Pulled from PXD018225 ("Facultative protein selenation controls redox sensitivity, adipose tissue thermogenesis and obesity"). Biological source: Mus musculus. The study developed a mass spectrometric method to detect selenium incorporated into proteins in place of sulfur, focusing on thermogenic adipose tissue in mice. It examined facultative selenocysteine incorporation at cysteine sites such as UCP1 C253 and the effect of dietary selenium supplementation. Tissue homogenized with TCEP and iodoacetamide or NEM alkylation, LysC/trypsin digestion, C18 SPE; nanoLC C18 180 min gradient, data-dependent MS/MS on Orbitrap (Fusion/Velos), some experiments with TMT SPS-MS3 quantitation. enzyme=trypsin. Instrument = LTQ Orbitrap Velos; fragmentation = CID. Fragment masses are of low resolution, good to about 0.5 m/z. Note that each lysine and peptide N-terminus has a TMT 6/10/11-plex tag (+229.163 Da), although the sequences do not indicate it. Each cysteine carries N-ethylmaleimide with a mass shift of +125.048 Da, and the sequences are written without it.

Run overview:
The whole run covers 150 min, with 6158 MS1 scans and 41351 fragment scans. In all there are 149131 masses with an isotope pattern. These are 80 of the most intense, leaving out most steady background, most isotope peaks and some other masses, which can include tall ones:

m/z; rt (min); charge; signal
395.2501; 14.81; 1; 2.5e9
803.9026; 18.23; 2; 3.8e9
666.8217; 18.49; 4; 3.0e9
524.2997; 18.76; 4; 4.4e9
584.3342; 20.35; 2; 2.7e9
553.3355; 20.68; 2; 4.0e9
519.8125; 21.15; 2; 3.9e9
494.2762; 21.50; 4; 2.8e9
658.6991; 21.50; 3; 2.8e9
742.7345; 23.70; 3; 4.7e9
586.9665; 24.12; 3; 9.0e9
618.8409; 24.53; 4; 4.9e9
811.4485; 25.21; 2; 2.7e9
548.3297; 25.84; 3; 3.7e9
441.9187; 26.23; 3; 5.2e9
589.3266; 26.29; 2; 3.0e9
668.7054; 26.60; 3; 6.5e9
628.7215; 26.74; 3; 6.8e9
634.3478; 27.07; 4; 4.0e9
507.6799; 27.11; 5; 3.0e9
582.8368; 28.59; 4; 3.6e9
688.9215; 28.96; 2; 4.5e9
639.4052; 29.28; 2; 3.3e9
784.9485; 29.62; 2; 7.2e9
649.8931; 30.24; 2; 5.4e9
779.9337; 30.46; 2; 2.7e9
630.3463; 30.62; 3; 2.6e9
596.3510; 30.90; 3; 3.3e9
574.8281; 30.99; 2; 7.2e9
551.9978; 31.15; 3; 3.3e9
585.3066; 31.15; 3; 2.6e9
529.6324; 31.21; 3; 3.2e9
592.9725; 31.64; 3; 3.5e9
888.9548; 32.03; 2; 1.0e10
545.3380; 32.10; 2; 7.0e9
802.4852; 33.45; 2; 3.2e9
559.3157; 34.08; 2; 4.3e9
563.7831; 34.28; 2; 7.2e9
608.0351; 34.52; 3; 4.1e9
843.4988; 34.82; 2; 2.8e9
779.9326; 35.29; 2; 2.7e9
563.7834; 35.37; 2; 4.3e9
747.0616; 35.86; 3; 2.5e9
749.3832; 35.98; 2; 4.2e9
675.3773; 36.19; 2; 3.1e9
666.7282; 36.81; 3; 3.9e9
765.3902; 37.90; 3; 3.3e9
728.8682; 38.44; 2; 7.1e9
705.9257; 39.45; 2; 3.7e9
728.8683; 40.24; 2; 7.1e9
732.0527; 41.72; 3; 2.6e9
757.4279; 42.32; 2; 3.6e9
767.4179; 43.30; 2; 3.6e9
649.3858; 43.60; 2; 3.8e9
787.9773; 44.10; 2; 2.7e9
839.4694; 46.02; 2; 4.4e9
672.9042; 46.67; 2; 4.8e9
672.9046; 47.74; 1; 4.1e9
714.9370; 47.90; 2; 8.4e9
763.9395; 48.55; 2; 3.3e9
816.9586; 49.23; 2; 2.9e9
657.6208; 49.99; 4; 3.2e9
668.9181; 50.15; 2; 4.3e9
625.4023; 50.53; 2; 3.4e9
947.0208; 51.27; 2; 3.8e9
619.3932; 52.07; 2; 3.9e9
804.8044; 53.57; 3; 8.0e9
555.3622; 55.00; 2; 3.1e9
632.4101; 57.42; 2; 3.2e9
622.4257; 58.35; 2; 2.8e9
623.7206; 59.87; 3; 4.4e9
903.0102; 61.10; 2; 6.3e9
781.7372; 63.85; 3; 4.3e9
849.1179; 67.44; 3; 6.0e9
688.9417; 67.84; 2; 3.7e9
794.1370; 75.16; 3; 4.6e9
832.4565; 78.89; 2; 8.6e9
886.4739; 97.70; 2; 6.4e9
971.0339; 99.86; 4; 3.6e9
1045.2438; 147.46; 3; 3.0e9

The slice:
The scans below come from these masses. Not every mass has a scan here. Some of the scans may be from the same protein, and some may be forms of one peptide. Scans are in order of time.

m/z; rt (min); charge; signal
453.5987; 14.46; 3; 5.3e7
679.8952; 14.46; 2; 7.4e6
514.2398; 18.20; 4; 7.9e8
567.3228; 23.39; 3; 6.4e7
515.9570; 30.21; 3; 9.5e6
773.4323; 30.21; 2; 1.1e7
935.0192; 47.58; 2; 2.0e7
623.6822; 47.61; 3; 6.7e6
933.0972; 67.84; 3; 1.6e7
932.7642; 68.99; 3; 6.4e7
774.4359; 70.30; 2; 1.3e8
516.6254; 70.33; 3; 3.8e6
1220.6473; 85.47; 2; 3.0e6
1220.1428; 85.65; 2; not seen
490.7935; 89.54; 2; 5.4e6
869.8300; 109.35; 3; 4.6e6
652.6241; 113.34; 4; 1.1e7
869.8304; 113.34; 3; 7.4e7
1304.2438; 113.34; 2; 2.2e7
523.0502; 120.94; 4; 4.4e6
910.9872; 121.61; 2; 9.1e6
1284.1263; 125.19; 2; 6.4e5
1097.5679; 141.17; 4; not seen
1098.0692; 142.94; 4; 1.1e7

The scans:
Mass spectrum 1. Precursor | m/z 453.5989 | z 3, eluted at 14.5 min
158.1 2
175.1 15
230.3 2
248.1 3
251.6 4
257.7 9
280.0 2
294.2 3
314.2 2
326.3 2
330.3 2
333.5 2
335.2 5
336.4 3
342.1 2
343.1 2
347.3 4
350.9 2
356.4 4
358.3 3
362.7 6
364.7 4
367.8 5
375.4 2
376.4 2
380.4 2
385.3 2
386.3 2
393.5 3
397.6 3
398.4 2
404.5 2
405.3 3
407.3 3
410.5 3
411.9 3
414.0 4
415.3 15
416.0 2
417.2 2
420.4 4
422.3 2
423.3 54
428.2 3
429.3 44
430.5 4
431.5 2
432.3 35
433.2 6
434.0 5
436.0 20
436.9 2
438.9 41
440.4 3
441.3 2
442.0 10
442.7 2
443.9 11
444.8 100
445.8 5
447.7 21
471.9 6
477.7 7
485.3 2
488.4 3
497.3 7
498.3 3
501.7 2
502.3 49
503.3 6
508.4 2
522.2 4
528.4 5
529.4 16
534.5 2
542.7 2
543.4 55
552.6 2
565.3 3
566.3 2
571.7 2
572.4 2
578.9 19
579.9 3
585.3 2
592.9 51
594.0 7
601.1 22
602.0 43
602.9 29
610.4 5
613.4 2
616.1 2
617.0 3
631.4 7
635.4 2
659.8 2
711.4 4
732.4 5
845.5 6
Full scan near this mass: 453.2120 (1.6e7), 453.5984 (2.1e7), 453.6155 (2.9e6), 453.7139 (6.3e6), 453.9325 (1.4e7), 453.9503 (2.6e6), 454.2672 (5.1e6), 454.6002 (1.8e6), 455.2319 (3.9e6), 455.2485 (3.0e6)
Ion assignments:
ion	m/z
y1	175.1
y3	405.3
y4	502.3
y5	631.4
y6	732.4
y7	845.5
y7^2+	423.3
b2^2+	257.7
b5^2+	429.3
b7^2+	543.4
b8^2+	592.9
prec-18^3+	447.7
y4 13C	503.3
Peptide call: QRLTEPMVR (confidence 0.99)
Source protein: NADH-ubiquinone oxidoreductase 75 kDa subunit, mitochondrial (Ndufs1, Q91VD9)

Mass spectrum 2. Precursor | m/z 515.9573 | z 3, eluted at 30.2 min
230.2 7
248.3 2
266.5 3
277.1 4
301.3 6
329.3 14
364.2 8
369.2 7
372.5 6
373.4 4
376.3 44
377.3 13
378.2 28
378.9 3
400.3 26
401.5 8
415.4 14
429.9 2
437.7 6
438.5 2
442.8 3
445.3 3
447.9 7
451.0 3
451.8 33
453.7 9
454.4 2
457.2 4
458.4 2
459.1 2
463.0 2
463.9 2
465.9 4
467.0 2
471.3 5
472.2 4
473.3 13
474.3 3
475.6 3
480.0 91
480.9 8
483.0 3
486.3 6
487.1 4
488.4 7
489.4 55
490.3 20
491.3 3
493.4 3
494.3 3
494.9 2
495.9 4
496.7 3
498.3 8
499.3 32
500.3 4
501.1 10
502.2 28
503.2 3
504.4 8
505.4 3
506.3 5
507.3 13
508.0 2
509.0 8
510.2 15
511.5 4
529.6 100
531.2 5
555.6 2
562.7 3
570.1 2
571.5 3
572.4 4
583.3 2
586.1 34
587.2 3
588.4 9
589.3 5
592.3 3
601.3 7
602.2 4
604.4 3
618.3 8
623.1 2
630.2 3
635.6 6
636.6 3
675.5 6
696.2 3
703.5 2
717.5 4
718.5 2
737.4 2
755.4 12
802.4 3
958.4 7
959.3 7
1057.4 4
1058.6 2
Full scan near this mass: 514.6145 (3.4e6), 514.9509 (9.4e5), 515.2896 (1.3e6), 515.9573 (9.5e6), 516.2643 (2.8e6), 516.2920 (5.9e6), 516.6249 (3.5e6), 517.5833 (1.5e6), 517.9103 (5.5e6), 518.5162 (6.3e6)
Ion assignments:
ion	m/z
y1	376.3
y2	489.4
y3	588.4
y4	717.5
y5^2+	473.3
b3	601.3
b4^2+	415.4
b5	958.4
b5^2+	480.0
b6	1057.4
b6^2+	529.6
b7^2+	586.1
prec-18^3+	510.2
y1 13C	377.3
y2 13C	490.3
y4 13C	718.5
b6 13C	1058.6
Peptide call: HSFCEVLK (confidence 0.99)
Source protein: NADH-ubiquinone oxidoreductase 75 kDa subunit, mitochondrial (Ndufs1, Q91VD9)

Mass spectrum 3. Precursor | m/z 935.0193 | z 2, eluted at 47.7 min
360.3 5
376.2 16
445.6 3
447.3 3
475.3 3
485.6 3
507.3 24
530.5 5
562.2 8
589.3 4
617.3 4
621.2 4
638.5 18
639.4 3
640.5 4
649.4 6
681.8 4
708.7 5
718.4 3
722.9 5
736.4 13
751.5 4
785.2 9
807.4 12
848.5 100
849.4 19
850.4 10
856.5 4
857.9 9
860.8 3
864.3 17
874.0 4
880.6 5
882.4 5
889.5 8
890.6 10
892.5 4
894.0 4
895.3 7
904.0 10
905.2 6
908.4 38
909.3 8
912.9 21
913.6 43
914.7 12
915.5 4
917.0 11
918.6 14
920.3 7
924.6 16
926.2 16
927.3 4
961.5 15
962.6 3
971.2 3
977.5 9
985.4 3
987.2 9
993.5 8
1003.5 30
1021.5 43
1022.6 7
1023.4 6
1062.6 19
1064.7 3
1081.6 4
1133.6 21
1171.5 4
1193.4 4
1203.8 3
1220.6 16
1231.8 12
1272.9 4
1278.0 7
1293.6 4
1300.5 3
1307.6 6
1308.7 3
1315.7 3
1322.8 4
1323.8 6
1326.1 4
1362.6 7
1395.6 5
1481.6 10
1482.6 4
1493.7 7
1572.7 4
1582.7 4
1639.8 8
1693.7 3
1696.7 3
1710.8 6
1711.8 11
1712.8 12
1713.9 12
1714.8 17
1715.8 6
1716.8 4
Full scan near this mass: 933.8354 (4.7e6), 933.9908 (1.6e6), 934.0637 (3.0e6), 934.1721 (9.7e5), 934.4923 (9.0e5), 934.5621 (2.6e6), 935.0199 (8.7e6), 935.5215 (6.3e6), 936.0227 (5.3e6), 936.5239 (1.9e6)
Ion assignments:
ion	m/z
y1	376.2
y2	507.3
y3	638.5
y4	751.5
y5	848.5
y6	961.5
y7	1062.6
y8	1133.6
y9	1220.6
y13	1582.7
b3	475.3
b4	562.2
b5	649.4
b6	736.4
b7	807.4
b8	908.4
b9	1021.5
b11	1231.8
b12	1362.6
b13	1493.7
b6-18	718.4
b9-18	1003.5
a2	360.3
a3	447.3
a9	993.5
prec-18^2+	926.2
y3 13C	639.4
y5 13C	849.4
b8 13C	909.3
y6 13C	962.6
b9 13C	1022.6
Peptide call: GTSSSSATLPLMMK (confidence 0.99)
Source protein: Neutral amino acid transporter B(0) (Slc1a5, P51912)

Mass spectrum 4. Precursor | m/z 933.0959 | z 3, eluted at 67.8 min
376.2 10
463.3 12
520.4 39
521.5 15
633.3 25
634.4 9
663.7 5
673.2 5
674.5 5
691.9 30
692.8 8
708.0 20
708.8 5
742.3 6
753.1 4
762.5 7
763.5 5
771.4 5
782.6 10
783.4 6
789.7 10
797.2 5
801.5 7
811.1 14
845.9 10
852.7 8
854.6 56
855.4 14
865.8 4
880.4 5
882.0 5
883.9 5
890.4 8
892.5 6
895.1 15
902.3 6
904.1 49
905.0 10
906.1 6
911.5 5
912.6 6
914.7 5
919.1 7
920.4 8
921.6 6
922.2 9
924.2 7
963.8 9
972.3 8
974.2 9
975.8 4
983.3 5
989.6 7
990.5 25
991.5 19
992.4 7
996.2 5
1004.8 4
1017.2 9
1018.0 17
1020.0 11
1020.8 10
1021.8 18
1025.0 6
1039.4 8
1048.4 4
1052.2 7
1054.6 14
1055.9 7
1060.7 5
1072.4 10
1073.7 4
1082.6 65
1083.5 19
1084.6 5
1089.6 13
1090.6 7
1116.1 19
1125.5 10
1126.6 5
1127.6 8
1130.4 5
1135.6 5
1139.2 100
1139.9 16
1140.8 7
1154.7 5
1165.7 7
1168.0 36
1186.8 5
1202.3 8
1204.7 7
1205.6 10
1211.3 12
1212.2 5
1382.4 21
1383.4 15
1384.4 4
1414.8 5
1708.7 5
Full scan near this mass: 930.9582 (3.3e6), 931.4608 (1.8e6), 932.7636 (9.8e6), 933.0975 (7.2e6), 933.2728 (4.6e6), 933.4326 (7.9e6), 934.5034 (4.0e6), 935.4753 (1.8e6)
Ion assignments:
ion	m/z
y1	376.2
y2	463.3
y3	520.4
y4	633.3
y5	762.5
y6	990.5
y7	1089.6
y8	1204.7
y10	1414.8
y10^2+	708.0
y13^2+	880.4
y17^2+	1165.7
b12	1708.7
b12^2+	854.6
b13^2+	904.1
b15^2+	1082.6
b16^2+	1139.2
b17^2+	1168.0
b18^2+	1211.3
b12-18^2+	845.9
a7	1125.5
y3 13C	521.5
y4 13C	634.4
y6 13C	991.5
y7 13C	1090.6
Peptide call: HTGCCGDN(+0.98)DPIDVCEIGSK (confidence 0.50); alternatively HTGCCGDNDPIDVCEIGSK via the M+1 peak (confidence 0.40)
The 1 Da shift has two readings: isotope or deamidation.
Source protein: Inorganic pyrophosphatase (Ppa1, Q9D819)

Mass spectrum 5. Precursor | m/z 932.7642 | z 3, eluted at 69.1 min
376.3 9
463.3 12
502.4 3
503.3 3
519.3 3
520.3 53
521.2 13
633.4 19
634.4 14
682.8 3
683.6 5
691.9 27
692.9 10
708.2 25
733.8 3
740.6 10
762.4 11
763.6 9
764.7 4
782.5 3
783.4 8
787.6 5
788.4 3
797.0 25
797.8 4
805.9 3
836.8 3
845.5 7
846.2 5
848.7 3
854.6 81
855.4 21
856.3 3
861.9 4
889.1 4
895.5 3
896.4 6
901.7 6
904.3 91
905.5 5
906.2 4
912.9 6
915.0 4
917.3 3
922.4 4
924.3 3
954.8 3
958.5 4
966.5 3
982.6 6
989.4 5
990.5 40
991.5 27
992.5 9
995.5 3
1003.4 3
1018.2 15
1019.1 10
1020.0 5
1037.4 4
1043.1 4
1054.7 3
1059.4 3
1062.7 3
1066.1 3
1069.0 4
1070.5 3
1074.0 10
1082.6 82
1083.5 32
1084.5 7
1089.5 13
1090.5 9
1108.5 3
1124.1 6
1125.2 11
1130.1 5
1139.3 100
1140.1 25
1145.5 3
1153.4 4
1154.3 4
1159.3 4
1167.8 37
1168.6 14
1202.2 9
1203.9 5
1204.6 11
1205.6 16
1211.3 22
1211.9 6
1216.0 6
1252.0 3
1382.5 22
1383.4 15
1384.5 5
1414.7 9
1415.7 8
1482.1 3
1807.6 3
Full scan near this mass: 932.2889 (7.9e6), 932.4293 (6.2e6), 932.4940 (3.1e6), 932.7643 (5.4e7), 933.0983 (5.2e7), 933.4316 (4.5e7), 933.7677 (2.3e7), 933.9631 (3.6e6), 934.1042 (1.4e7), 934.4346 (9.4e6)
Ion assignments:
ion	m/z
y1	376.3
y2	463.3
y3	520.3
y4	633.4
y5	762.4
y6	990.5
y7	1089.5
y8	1204.6
y10	1414.7
y10^2+	708.2
b7	1153.4
b9	1382.5
b9^2+	691.9
b10^2+	740.6
b11^2+	797.0
b12^2+	854.6
b13^2+	904.3
b14^2+	1018.2
b15^2+	1082.6
b16^2+	1139.3
b17^2+	1167.8
b18^2+	1211.3
y3-18	502.4
b9-18^2+	682.8
b18-18^2+	1202.2
y3 13C	521.2
y6 13C	991.5
y7 13C	1090.5
b9 13C	1383.4
y10 13C	1415.7
Peptide call: HTGCCGDNDPIDVCEIGSK (confidence 0.99)
Source protein: Inorganic pyrophosphatase (Ppa1, Q9D819)

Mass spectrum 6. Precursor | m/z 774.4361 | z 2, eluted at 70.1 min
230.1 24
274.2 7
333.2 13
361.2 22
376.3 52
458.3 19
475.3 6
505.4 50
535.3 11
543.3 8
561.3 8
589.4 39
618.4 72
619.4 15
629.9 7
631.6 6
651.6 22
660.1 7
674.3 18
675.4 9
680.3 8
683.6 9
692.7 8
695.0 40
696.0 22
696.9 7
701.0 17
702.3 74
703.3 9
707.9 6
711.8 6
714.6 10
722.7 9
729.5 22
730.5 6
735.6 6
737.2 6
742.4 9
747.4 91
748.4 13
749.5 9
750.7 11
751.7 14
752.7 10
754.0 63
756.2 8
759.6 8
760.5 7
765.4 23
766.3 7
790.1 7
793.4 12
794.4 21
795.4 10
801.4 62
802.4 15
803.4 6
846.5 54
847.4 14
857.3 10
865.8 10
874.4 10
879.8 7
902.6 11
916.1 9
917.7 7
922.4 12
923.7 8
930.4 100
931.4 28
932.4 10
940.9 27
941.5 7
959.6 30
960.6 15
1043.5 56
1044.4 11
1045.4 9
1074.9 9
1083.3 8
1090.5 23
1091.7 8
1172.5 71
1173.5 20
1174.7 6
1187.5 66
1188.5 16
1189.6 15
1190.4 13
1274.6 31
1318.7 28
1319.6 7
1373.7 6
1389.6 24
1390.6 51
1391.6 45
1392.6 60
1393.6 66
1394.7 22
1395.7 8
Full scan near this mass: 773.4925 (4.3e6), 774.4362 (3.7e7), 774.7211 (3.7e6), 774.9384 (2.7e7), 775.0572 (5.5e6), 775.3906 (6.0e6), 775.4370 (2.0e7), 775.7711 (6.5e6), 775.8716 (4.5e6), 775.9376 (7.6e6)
Ion assignments:
ion	m/z
y1	376.3
y2	505.4
y3	618.4
y4	747.4
y5	846.5
y6	959.6
y7	1187.5
b1	361.2
b2	589.4
b3	702.3
b4	801.4
b5	930.4
b6	1043.5
b7	1172.5
y4-18	729.5
y6-18	941.5
a1	333.2
a2	561.3
a3	674.3
prec-18^2+	765.4
y3 13C	619.4
b3 13C	703.3
y4-18 13C	730.5
y4 13C	748.4
b4 13C	802.4
y5 13C	847.4
b5 13C	931.4
y6 13C	960.6
b6 13C	1044.4
b7 13C	1173.5
y7 13C	1188.5
Peptide call: MCLVEIEK (confidence 0.99)
Source protein: NADH-ubiquinone oxidoreductase 75 kDa subunit, mitochondrial (Ndufs1, Q91VD9)

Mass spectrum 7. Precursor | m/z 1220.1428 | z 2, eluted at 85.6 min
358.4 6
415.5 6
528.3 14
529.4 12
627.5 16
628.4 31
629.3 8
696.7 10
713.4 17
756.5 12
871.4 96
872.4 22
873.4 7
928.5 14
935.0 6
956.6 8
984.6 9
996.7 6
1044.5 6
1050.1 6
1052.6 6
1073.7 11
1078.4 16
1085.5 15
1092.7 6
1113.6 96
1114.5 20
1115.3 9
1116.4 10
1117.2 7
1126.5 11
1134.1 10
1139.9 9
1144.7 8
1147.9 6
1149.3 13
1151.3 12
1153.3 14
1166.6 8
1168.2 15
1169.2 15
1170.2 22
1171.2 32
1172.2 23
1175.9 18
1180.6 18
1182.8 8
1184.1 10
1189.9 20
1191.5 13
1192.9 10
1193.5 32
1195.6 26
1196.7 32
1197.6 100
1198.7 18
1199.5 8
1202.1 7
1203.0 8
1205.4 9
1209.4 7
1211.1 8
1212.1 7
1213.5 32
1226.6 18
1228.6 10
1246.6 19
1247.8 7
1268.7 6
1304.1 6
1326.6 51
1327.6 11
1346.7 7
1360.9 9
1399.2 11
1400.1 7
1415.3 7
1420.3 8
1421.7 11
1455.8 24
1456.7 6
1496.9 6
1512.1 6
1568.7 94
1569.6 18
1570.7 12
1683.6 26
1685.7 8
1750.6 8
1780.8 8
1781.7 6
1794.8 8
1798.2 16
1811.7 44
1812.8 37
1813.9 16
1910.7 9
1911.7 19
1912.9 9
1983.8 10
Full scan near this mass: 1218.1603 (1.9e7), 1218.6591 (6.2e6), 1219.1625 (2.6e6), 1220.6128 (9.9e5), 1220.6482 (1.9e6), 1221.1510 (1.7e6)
Ion assignments:
ion	m/z
y6	713.4
y8	928.5
y10	1116.4
y11	1213.5
y12	1326.6
y13	1455.8
y14	1568.7
y15	1683.6
y16	1812.8
y17	1911.7
b3	528.3
b5	756.5
b6	871.4
b7	984.6
b8	1113.6
b9	1226.6
y16-18	1794.8
b15-17	1780.8
a8	1085.5
y17^2+ or a7	956.6
prec-18^2+	1211.1
b6 13C	872.4
b8 13C	1114.5
y10 13C	1117.2
y12 13C	1327.6
y13 13C	1456.7
y14 13C	1569.6
b15-17 13C	1781.7
y16 13C	1813.9
y17 13C	1912.9
Peptide call: QGLVEDLELPSTSQAWSPPR (confidence 0.99)
Source protein: Chloride channel protein 2 (Clcn2, Q9R0A1)

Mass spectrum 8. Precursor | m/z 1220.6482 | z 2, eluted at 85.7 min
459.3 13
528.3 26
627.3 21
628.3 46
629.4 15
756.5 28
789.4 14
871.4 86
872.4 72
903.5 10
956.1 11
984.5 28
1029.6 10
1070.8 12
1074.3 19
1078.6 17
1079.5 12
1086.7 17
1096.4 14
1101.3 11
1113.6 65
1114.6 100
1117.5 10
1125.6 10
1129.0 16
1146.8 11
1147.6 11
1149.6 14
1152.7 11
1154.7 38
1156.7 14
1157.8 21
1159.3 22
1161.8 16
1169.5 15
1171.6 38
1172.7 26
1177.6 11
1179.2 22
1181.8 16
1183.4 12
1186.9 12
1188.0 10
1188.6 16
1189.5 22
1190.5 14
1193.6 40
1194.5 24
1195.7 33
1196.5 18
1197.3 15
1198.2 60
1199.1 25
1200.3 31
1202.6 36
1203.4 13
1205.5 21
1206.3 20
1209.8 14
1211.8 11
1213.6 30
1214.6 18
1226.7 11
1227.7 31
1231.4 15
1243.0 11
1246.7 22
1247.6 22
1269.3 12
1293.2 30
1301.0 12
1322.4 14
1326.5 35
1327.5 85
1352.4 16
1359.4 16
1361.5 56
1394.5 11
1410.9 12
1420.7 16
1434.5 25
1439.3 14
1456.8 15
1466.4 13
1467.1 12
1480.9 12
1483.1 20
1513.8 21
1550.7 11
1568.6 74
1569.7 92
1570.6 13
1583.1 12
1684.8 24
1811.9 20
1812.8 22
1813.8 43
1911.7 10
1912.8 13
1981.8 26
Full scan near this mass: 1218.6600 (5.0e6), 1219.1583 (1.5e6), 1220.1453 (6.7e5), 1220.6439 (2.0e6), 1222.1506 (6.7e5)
Ion assignments:
ion	m/z
y9	1029.6
y11	1213.6
y12	1326.5
y14	1568.6
b3	528.3
b4	627.3
b5	756.5
b6	871.4
b7	984.5
b8	1113.6
b9	1226.7
y11 13C	1214.6
Peptide call: QGLVEDLELPSTSQAWSPPR via the M+1 peak (confidence 0.85)
Source protein: Chloride channel protein 2 (Clcn2, Q9R0A1)

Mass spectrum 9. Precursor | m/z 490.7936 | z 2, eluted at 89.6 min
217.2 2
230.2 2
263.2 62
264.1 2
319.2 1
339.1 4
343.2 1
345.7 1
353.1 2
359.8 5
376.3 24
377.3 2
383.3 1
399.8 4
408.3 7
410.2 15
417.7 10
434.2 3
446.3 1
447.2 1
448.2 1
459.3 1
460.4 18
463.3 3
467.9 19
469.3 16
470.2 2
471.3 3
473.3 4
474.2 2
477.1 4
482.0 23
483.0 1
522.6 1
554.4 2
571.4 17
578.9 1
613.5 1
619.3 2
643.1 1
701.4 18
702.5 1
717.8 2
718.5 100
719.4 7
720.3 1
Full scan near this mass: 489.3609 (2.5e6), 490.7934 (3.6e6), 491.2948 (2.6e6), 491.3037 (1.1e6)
Ion assignments: no assignments
Peptide call: unknown

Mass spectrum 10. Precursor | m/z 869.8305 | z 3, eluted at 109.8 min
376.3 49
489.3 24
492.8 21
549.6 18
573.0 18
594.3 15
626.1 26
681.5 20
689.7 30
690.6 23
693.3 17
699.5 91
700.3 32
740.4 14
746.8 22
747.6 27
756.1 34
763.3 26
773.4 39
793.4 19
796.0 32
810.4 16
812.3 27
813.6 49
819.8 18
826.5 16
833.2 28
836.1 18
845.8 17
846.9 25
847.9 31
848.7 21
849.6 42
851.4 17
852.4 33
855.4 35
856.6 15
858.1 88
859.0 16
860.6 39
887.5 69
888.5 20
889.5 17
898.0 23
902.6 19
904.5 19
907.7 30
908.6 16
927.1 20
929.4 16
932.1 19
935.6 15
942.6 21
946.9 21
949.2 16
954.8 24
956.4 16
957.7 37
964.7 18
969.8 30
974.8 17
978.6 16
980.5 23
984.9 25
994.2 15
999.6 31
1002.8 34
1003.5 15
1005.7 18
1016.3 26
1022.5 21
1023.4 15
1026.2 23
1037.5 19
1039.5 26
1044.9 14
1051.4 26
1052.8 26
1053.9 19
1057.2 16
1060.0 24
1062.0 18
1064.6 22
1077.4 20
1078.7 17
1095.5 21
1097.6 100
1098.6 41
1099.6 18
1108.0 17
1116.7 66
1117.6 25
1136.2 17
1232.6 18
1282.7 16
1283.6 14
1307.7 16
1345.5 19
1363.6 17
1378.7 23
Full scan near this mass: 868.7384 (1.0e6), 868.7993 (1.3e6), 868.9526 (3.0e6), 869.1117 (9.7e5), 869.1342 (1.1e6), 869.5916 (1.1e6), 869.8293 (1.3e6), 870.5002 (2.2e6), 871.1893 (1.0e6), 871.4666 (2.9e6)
Ion assignments:
ion	m/z
y1	376.3
y2	489.3
y4	699.5
y5	813.6
y7	999.6
y12^2+	756.1
y16^2+	974.8
b5	773.4
b6	887.5
b8	1097.6
b10	1307.7
b11	1378.7
b12^2+	740.4
b15^2+	898.0
b17^2+	1003.5
b18^2+	1060.0
b19^2+	1116.7
b13-18^2+	796.0
b14-18^2+ or y14^2+	860.6
y4 13C	700.3
b6 13C	888.5
b8 13C	1098.6
Peptide call: N(+0.98)EVSLNPLPLATEEGNPLLK (confidence 0.85); alternatively NEVSLN(+0.98)PLPLATEEGNPLLK (confidence 0.10)
The site of the modification is ambiguous.
Source protein: Neutral amino acid transporter B(0) (Slc1a5, P51912)

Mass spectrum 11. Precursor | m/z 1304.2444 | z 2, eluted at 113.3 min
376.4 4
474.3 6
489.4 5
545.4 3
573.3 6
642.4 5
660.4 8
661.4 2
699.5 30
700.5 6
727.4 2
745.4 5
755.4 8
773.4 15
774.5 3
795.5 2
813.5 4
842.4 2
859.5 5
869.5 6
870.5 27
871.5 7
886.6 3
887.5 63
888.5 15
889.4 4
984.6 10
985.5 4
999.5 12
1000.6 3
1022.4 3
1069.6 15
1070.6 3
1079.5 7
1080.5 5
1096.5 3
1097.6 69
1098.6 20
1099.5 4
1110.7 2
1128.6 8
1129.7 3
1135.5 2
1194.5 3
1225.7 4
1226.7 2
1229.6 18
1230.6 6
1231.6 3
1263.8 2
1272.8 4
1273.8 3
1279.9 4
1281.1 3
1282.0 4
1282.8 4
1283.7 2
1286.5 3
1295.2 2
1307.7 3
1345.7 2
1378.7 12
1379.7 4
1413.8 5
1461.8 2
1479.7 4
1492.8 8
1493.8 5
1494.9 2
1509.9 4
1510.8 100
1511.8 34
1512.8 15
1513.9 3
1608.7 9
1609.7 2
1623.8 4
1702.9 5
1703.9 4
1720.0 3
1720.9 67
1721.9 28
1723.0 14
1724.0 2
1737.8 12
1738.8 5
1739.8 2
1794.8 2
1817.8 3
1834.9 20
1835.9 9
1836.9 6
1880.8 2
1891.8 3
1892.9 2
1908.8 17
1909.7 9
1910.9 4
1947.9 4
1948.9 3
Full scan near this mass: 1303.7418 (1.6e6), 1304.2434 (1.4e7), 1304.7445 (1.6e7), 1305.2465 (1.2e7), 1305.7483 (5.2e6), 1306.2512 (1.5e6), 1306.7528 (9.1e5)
The same neutral mass as scan 10, at another charge, but 4 min later. The peaks in common include scan 10's b5, b6, b8, b10, b11, y4, y5 and y7.
Ion assignments:
ion	m/z
y4	699.5
y5	813.5
y6	870.5
y7	999.5
y8	1128.6
y9	1229.6
y11	1413.8
y12	1510.8
y13	1623.8
y14	1720.9
y15	1834.9
b2	474.3
b3	573.3
b4	660.4
b5	773.4
b6	887.5
b7	984.6
b8	1097.6
b9	1194.5
b10	1307.7
b11	1378.7
b12	1479.7
b13	1608.7
b14	1737.8
b15	1794.8
b16	1908.8
y5-18	795.5
y12-18	1492.8
y14-18	1702.9
y15-17	1817.8
b5-18	755.4
b6-18	869.5
b8-18	1079.5
b12-18	1461.8
b16-17	1891.8
a5	745.4
a8	1069.6
prec-18^2+	1295.2
b4 13C	661.4
y4 13C	700.5
b5 13C	774.5
y6 13C	871.5
b6 13C	888.5
b7 13C	985.5
y7 13C	1000.6
b8 13C	1098.6
y8 13C	1129.7
y9 13C	1230.6
b11 13C	1379.7
y12 13C	1511.8
b13 13C	1609.7
y14 13C	1721.9
b14 13C	1738.8
y15 13C	1835.9
b16-17 13C	1892.9
b16 13C	1909.7
Peptide call: N(+0.98)EVSLNPLPLATEEGNPLLK (confidence 0.95)
Source protein: Neutral amino acid transporter B(0) (Slc1a5, P51912)

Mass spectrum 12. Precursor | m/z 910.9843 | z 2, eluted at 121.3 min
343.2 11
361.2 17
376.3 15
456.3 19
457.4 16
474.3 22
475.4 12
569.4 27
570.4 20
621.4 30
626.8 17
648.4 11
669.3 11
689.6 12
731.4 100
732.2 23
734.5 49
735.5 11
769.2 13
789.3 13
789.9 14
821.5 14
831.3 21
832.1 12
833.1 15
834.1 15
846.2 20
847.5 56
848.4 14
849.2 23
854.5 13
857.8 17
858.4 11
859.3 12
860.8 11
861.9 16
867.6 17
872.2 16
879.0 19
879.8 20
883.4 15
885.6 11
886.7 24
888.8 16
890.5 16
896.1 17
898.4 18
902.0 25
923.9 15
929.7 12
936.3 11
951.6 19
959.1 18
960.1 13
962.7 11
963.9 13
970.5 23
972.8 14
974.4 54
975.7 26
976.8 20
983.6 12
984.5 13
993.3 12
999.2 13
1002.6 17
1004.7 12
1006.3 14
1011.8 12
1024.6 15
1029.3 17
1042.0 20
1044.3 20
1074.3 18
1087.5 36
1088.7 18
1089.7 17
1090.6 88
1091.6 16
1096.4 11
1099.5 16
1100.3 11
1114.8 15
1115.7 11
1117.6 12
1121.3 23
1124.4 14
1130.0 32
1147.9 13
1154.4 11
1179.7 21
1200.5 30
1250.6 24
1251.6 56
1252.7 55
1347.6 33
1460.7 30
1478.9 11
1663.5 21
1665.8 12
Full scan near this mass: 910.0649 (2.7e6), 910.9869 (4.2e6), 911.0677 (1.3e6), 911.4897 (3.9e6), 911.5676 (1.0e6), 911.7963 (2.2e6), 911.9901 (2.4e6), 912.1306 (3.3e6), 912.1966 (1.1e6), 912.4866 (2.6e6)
Ion assignments:
ion	m/z
y6	731.4
y9	974.4
y10	1087.5
y11	1200.5
y12	1347.6
y13	1460.7
b1	361.2
b2	474.3
b3	621.4
b4	734.5
b5	847.5
b8	1090.6
b2-18	456.3
prec-18^2+	902.0
y6 13C	732.2
b4 13C	735.5
b5 13C	848.4
b8 13C	1091.6
Peptide call: MLFLLGADGGCITR (confidence 0.99)
Source protein: NADH-ubiquinone oxidoreductase 75 kDa subunit, mitochondrial (Ndufs1, Q91VD9)

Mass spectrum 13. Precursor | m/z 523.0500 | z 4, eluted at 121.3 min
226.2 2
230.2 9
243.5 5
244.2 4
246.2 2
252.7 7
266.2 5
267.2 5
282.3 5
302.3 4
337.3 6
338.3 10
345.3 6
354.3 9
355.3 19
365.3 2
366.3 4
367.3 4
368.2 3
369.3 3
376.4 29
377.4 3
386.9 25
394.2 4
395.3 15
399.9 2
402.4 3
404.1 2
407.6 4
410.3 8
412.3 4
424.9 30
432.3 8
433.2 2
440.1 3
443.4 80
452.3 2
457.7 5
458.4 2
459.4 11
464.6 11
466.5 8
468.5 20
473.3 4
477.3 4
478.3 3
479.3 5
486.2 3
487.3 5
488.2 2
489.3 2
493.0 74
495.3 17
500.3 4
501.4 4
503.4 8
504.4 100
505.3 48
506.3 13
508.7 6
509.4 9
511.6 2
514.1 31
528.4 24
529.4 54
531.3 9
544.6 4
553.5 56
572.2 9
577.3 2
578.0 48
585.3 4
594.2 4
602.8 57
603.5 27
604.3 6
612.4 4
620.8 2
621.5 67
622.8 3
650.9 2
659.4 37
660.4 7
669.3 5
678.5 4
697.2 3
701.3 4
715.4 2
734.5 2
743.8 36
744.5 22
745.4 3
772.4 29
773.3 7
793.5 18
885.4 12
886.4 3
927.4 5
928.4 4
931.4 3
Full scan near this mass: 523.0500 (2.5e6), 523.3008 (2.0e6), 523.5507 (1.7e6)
Ion assignments:
ion	m/z
y1	376.4
y2	504.4
y3	603.5
y4	734.5
y5^2+	424.9
y6^2+	468.5
y8^2+	553.5
y9^2+	602.8
b1	345.3
b6	772.4
b6^2+	386.9
b7	885.4
b7^2+	443.4
b8^2+	493.0
b9^2+	528.4
b10^2+	578.0
b11^2+	621.5
b13^2+	743.8
b14^2+	793.5
a2	432.3
b5 or y10^2+	659.4
y1 13C	377.4
y3 13C	604.3
b6 13C	773.3
b7 13C	886.4
Peptide call: DDGAAILVAVSNMVQK (confidence 0.99)
Source protein: NADH-ubiquinone oxidoreductase 75 kDa subunit, mitochondrial (Ndufs1, Q91VD9)

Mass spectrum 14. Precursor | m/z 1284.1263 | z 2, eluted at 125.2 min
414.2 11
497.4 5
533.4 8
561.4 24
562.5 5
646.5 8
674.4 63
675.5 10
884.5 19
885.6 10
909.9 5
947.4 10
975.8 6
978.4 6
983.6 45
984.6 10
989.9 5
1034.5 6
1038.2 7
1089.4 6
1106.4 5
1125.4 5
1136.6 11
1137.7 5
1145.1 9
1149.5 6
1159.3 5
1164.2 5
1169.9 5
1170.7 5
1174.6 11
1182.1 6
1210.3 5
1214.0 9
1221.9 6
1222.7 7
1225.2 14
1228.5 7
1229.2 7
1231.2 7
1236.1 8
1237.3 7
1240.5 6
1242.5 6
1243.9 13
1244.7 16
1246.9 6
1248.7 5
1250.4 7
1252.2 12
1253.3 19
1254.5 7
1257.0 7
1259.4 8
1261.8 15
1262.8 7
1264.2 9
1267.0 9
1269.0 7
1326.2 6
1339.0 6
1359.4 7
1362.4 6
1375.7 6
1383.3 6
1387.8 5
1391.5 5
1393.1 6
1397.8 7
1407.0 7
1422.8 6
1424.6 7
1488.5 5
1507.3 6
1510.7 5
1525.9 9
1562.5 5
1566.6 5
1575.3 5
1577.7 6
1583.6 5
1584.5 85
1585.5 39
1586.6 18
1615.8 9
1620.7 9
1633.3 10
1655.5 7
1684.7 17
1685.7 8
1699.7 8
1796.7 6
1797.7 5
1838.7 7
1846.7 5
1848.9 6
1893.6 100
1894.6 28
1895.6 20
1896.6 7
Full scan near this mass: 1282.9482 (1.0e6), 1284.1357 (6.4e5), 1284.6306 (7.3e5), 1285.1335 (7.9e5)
Ion assignments:
ion	m/z
y13	1584.5
y14	1699.7
y15	1796.7
y16	1893.6
y16^2+	947.4
b2	414.2
b3	561.4
b4	674.4
b7	983.6
y13-18	1566.6
a3	533.4
a4	646.5
b3 13C	562.5
b4 13C	675.5
b7 13C	984.6
y13 13C	1585.5
y15 13C	1797.7
y16 13C	1894.6
Peptide call: LAFLPPDPTYTLMCDESGSR (confidence 0.90)
Source protein: Alpha/beta hydrolase domain-containing protein 17B (Abhd17b, Q7M759)

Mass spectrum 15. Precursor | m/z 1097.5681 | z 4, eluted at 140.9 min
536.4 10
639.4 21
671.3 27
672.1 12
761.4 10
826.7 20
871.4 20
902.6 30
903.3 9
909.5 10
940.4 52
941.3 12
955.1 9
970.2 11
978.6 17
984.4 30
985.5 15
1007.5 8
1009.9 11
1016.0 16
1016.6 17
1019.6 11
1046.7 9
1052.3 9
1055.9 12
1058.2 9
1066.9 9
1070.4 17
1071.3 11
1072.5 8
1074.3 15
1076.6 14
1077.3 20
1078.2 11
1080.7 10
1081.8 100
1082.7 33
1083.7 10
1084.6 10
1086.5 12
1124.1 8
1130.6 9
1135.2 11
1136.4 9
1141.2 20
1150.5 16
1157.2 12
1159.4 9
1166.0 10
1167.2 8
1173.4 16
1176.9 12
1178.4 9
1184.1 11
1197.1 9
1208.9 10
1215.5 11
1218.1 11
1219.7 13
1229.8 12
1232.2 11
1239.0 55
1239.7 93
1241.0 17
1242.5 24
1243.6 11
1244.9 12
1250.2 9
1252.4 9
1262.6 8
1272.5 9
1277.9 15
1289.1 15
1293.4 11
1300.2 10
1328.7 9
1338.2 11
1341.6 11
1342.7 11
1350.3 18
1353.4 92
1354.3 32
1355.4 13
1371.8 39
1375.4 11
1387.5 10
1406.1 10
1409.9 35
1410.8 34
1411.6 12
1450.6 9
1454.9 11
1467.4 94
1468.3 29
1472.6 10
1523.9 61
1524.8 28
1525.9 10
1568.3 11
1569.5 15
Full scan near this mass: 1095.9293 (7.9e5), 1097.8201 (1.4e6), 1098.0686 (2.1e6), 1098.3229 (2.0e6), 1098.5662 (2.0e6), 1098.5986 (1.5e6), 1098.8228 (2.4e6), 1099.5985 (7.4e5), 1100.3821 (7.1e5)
Ion assignments:
ion	m/z
y8	1016.6
y18^2+	1141.2
y20^2+	1239.7
y21^2+	1353.4
y22^2+	1409.9
y22^3+	940.4
y23^2+	1467.4
y24^2+	1523.9
b5	871.4
b6	984.4
b9	1242.5
b10	1341.6
b32^3+	1371.8
b6 13C	985.5
b9 13C	1243.6
b10 13C	1342.7
Peptide call: M(+15.99)FMSELSGNVIDICPVGALTSKPYAFTARPWETR (confidence 0.50); alternatively MFM(+15.99)SELSGNVIDICPVGALTSKPYAFTARPWETR (confidence 0.50)
The site of the modification is ambiguous.
Source protein: NADH-ubiquinone oxidoreductase 75 kDa subunit, mitochondrial (Ndufs1, Q91VD9)

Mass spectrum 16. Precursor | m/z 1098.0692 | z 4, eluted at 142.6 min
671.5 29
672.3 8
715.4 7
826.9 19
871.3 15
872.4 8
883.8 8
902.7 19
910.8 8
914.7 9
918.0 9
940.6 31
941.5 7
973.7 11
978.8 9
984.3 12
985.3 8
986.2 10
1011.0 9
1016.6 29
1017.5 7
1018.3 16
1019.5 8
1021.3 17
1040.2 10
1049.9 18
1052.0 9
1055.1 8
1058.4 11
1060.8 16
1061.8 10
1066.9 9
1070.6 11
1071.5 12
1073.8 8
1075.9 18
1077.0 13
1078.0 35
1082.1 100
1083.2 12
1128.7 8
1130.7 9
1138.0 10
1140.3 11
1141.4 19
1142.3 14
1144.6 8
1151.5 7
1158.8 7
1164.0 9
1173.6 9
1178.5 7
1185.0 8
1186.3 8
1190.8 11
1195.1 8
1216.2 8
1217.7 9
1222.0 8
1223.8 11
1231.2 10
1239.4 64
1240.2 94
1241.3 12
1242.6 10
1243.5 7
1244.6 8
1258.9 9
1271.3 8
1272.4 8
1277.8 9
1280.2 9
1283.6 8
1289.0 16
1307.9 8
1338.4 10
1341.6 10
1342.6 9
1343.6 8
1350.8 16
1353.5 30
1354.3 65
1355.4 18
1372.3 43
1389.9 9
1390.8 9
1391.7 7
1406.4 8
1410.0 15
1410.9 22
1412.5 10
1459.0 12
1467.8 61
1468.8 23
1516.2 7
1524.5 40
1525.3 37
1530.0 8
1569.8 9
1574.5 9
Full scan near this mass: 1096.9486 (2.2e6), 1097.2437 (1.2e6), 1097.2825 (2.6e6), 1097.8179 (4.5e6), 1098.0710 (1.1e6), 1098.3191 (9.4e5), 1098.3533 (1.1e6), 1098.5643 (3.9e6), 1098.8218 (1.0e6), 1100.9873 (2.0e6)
Ion assignments:
ion	m/z
y8	1016.6
y18^2+	1141.4
y19^2+	1190.8
y20^2+	1239.4
y21^2+	1353.5
y22^2+	1410.0
y22^3+	940.6
b5	871.3
b6	984.3
b7	1071.5
b8	1128.7
b9	1242.6
b10	1341.6
b12	1569.8
b5 13C	872.4
b6 13C	985.3
y8 13C	1017.5
b9 13C	1243.5
b10 13C	1342.6
Peptide call: M(+15.99)FMSELSGNVIDICPVGALTSKPYAFTARPWETR via the M+2 peak (confidence 0.55); alternatively MFM(+15.99)SELSGNVIDICPVGALTSKPYAFTARPWETR via the M+2 peak (confidence 0.40)
The site of the modification is ambiguous.
Source protein: NADH-ubiquinone oxidoreductase 75 kDa subunit, mitochondrial (Ndufs1, Q91VD9)

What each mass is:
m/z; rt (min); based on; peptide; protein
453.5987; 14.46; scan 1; QRLTEPMVR; Ndufs1
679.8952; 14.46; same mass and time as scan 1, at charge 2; QRLTEPMVR; Ndufs1
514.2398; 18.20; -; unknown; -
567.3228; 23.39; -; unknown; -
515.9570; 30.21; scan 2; HSFCEVLK; Ndufs1
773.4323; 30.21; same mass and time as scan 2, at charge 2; HSFCEVLK; Ndufs1
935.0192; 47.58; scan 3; GTSSSSATLPLMMK; Slc1a5
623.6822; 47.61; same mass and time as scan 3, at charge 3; GTSSSSATLPLMMK; Slc1a5
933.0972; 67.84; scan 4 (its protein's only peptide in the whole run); HTGCCGDN(+0.98)DPIDVCEIGSK (uncertain); Ppa1 (rests on one peptide)
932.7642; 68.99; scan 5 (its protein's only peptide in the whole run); HTGCCGDNDPIDVCEIGSK; Ppa1 (rests on one peptide)
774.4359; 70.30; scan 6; MCLVEIEK; Ndufs1
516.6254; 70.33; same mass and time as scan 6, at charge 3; MCLVEIEK; Ndufs1
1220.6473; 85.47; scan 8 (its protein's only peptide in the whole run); QGLVEDLELPSTSQAWSPPR via the M+1 peak; Clcn2 (rests on one peptide)
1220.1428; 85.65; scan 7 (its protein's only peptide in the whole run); QGLVEDLELPSTSQAWSPPR; Clcn2 (rests on one peptide)
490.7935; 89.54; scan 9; unknown; -
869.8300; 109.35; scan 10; N(+0.98)EVSLNPLPLATEEGNPLLK (site uncertain); Slc1a5
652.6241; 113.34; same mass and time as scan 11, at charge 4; N(+0.98)EVSLNPLPLATEEGNPLLK; Slc1a5
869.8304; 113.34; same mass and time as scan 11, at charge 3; N(+0.98)EVSLNPLPLATEEGNPLLK; Slc1a5
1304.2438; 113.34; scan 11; N(+0.98)EVSLNPLPLATEEGNPLLK; Slc1a5
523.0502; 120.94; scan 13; DDGAAILVAVSNMVQK; Ndufs1
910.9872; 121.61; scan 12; MLFLLGADGGCITR; Ndufs1
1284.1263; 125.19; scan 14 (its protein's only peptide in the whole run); LAFLPPDPTYTLMCDESGSR; Abhd17b (rests on one peptide)
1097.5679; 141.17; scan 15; M(+15.99)FMSELSGNVIDICPVGALTSKPYAFTARPWETR (site uncertain); Ndufs1
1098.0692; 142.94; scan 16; M(+15.99)FMSELSGNVIDICPVGALTSKPYAFTARPWETR via the M+2 peak (site uncertain); Ndufs1

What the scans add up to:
- Scans 1, 2, 6, 12, 13, 15 and 16: 6 peptides of NADH-ubiquinone oxidoreductase 75 kDa subunit, mitochondrial (Ndufs1, Q91VD9). These scans cover residues 77-84, 213-246, 300-308, 460-467, 484-499 and 544-557 of its 727 residues.
- Scans 3, 10 and 11: 2 peptides of Neutral amino acid transporter B(0) (Slc1a5, P51912). These scans cover residues 361-374 and 515-534 of its 553 residues.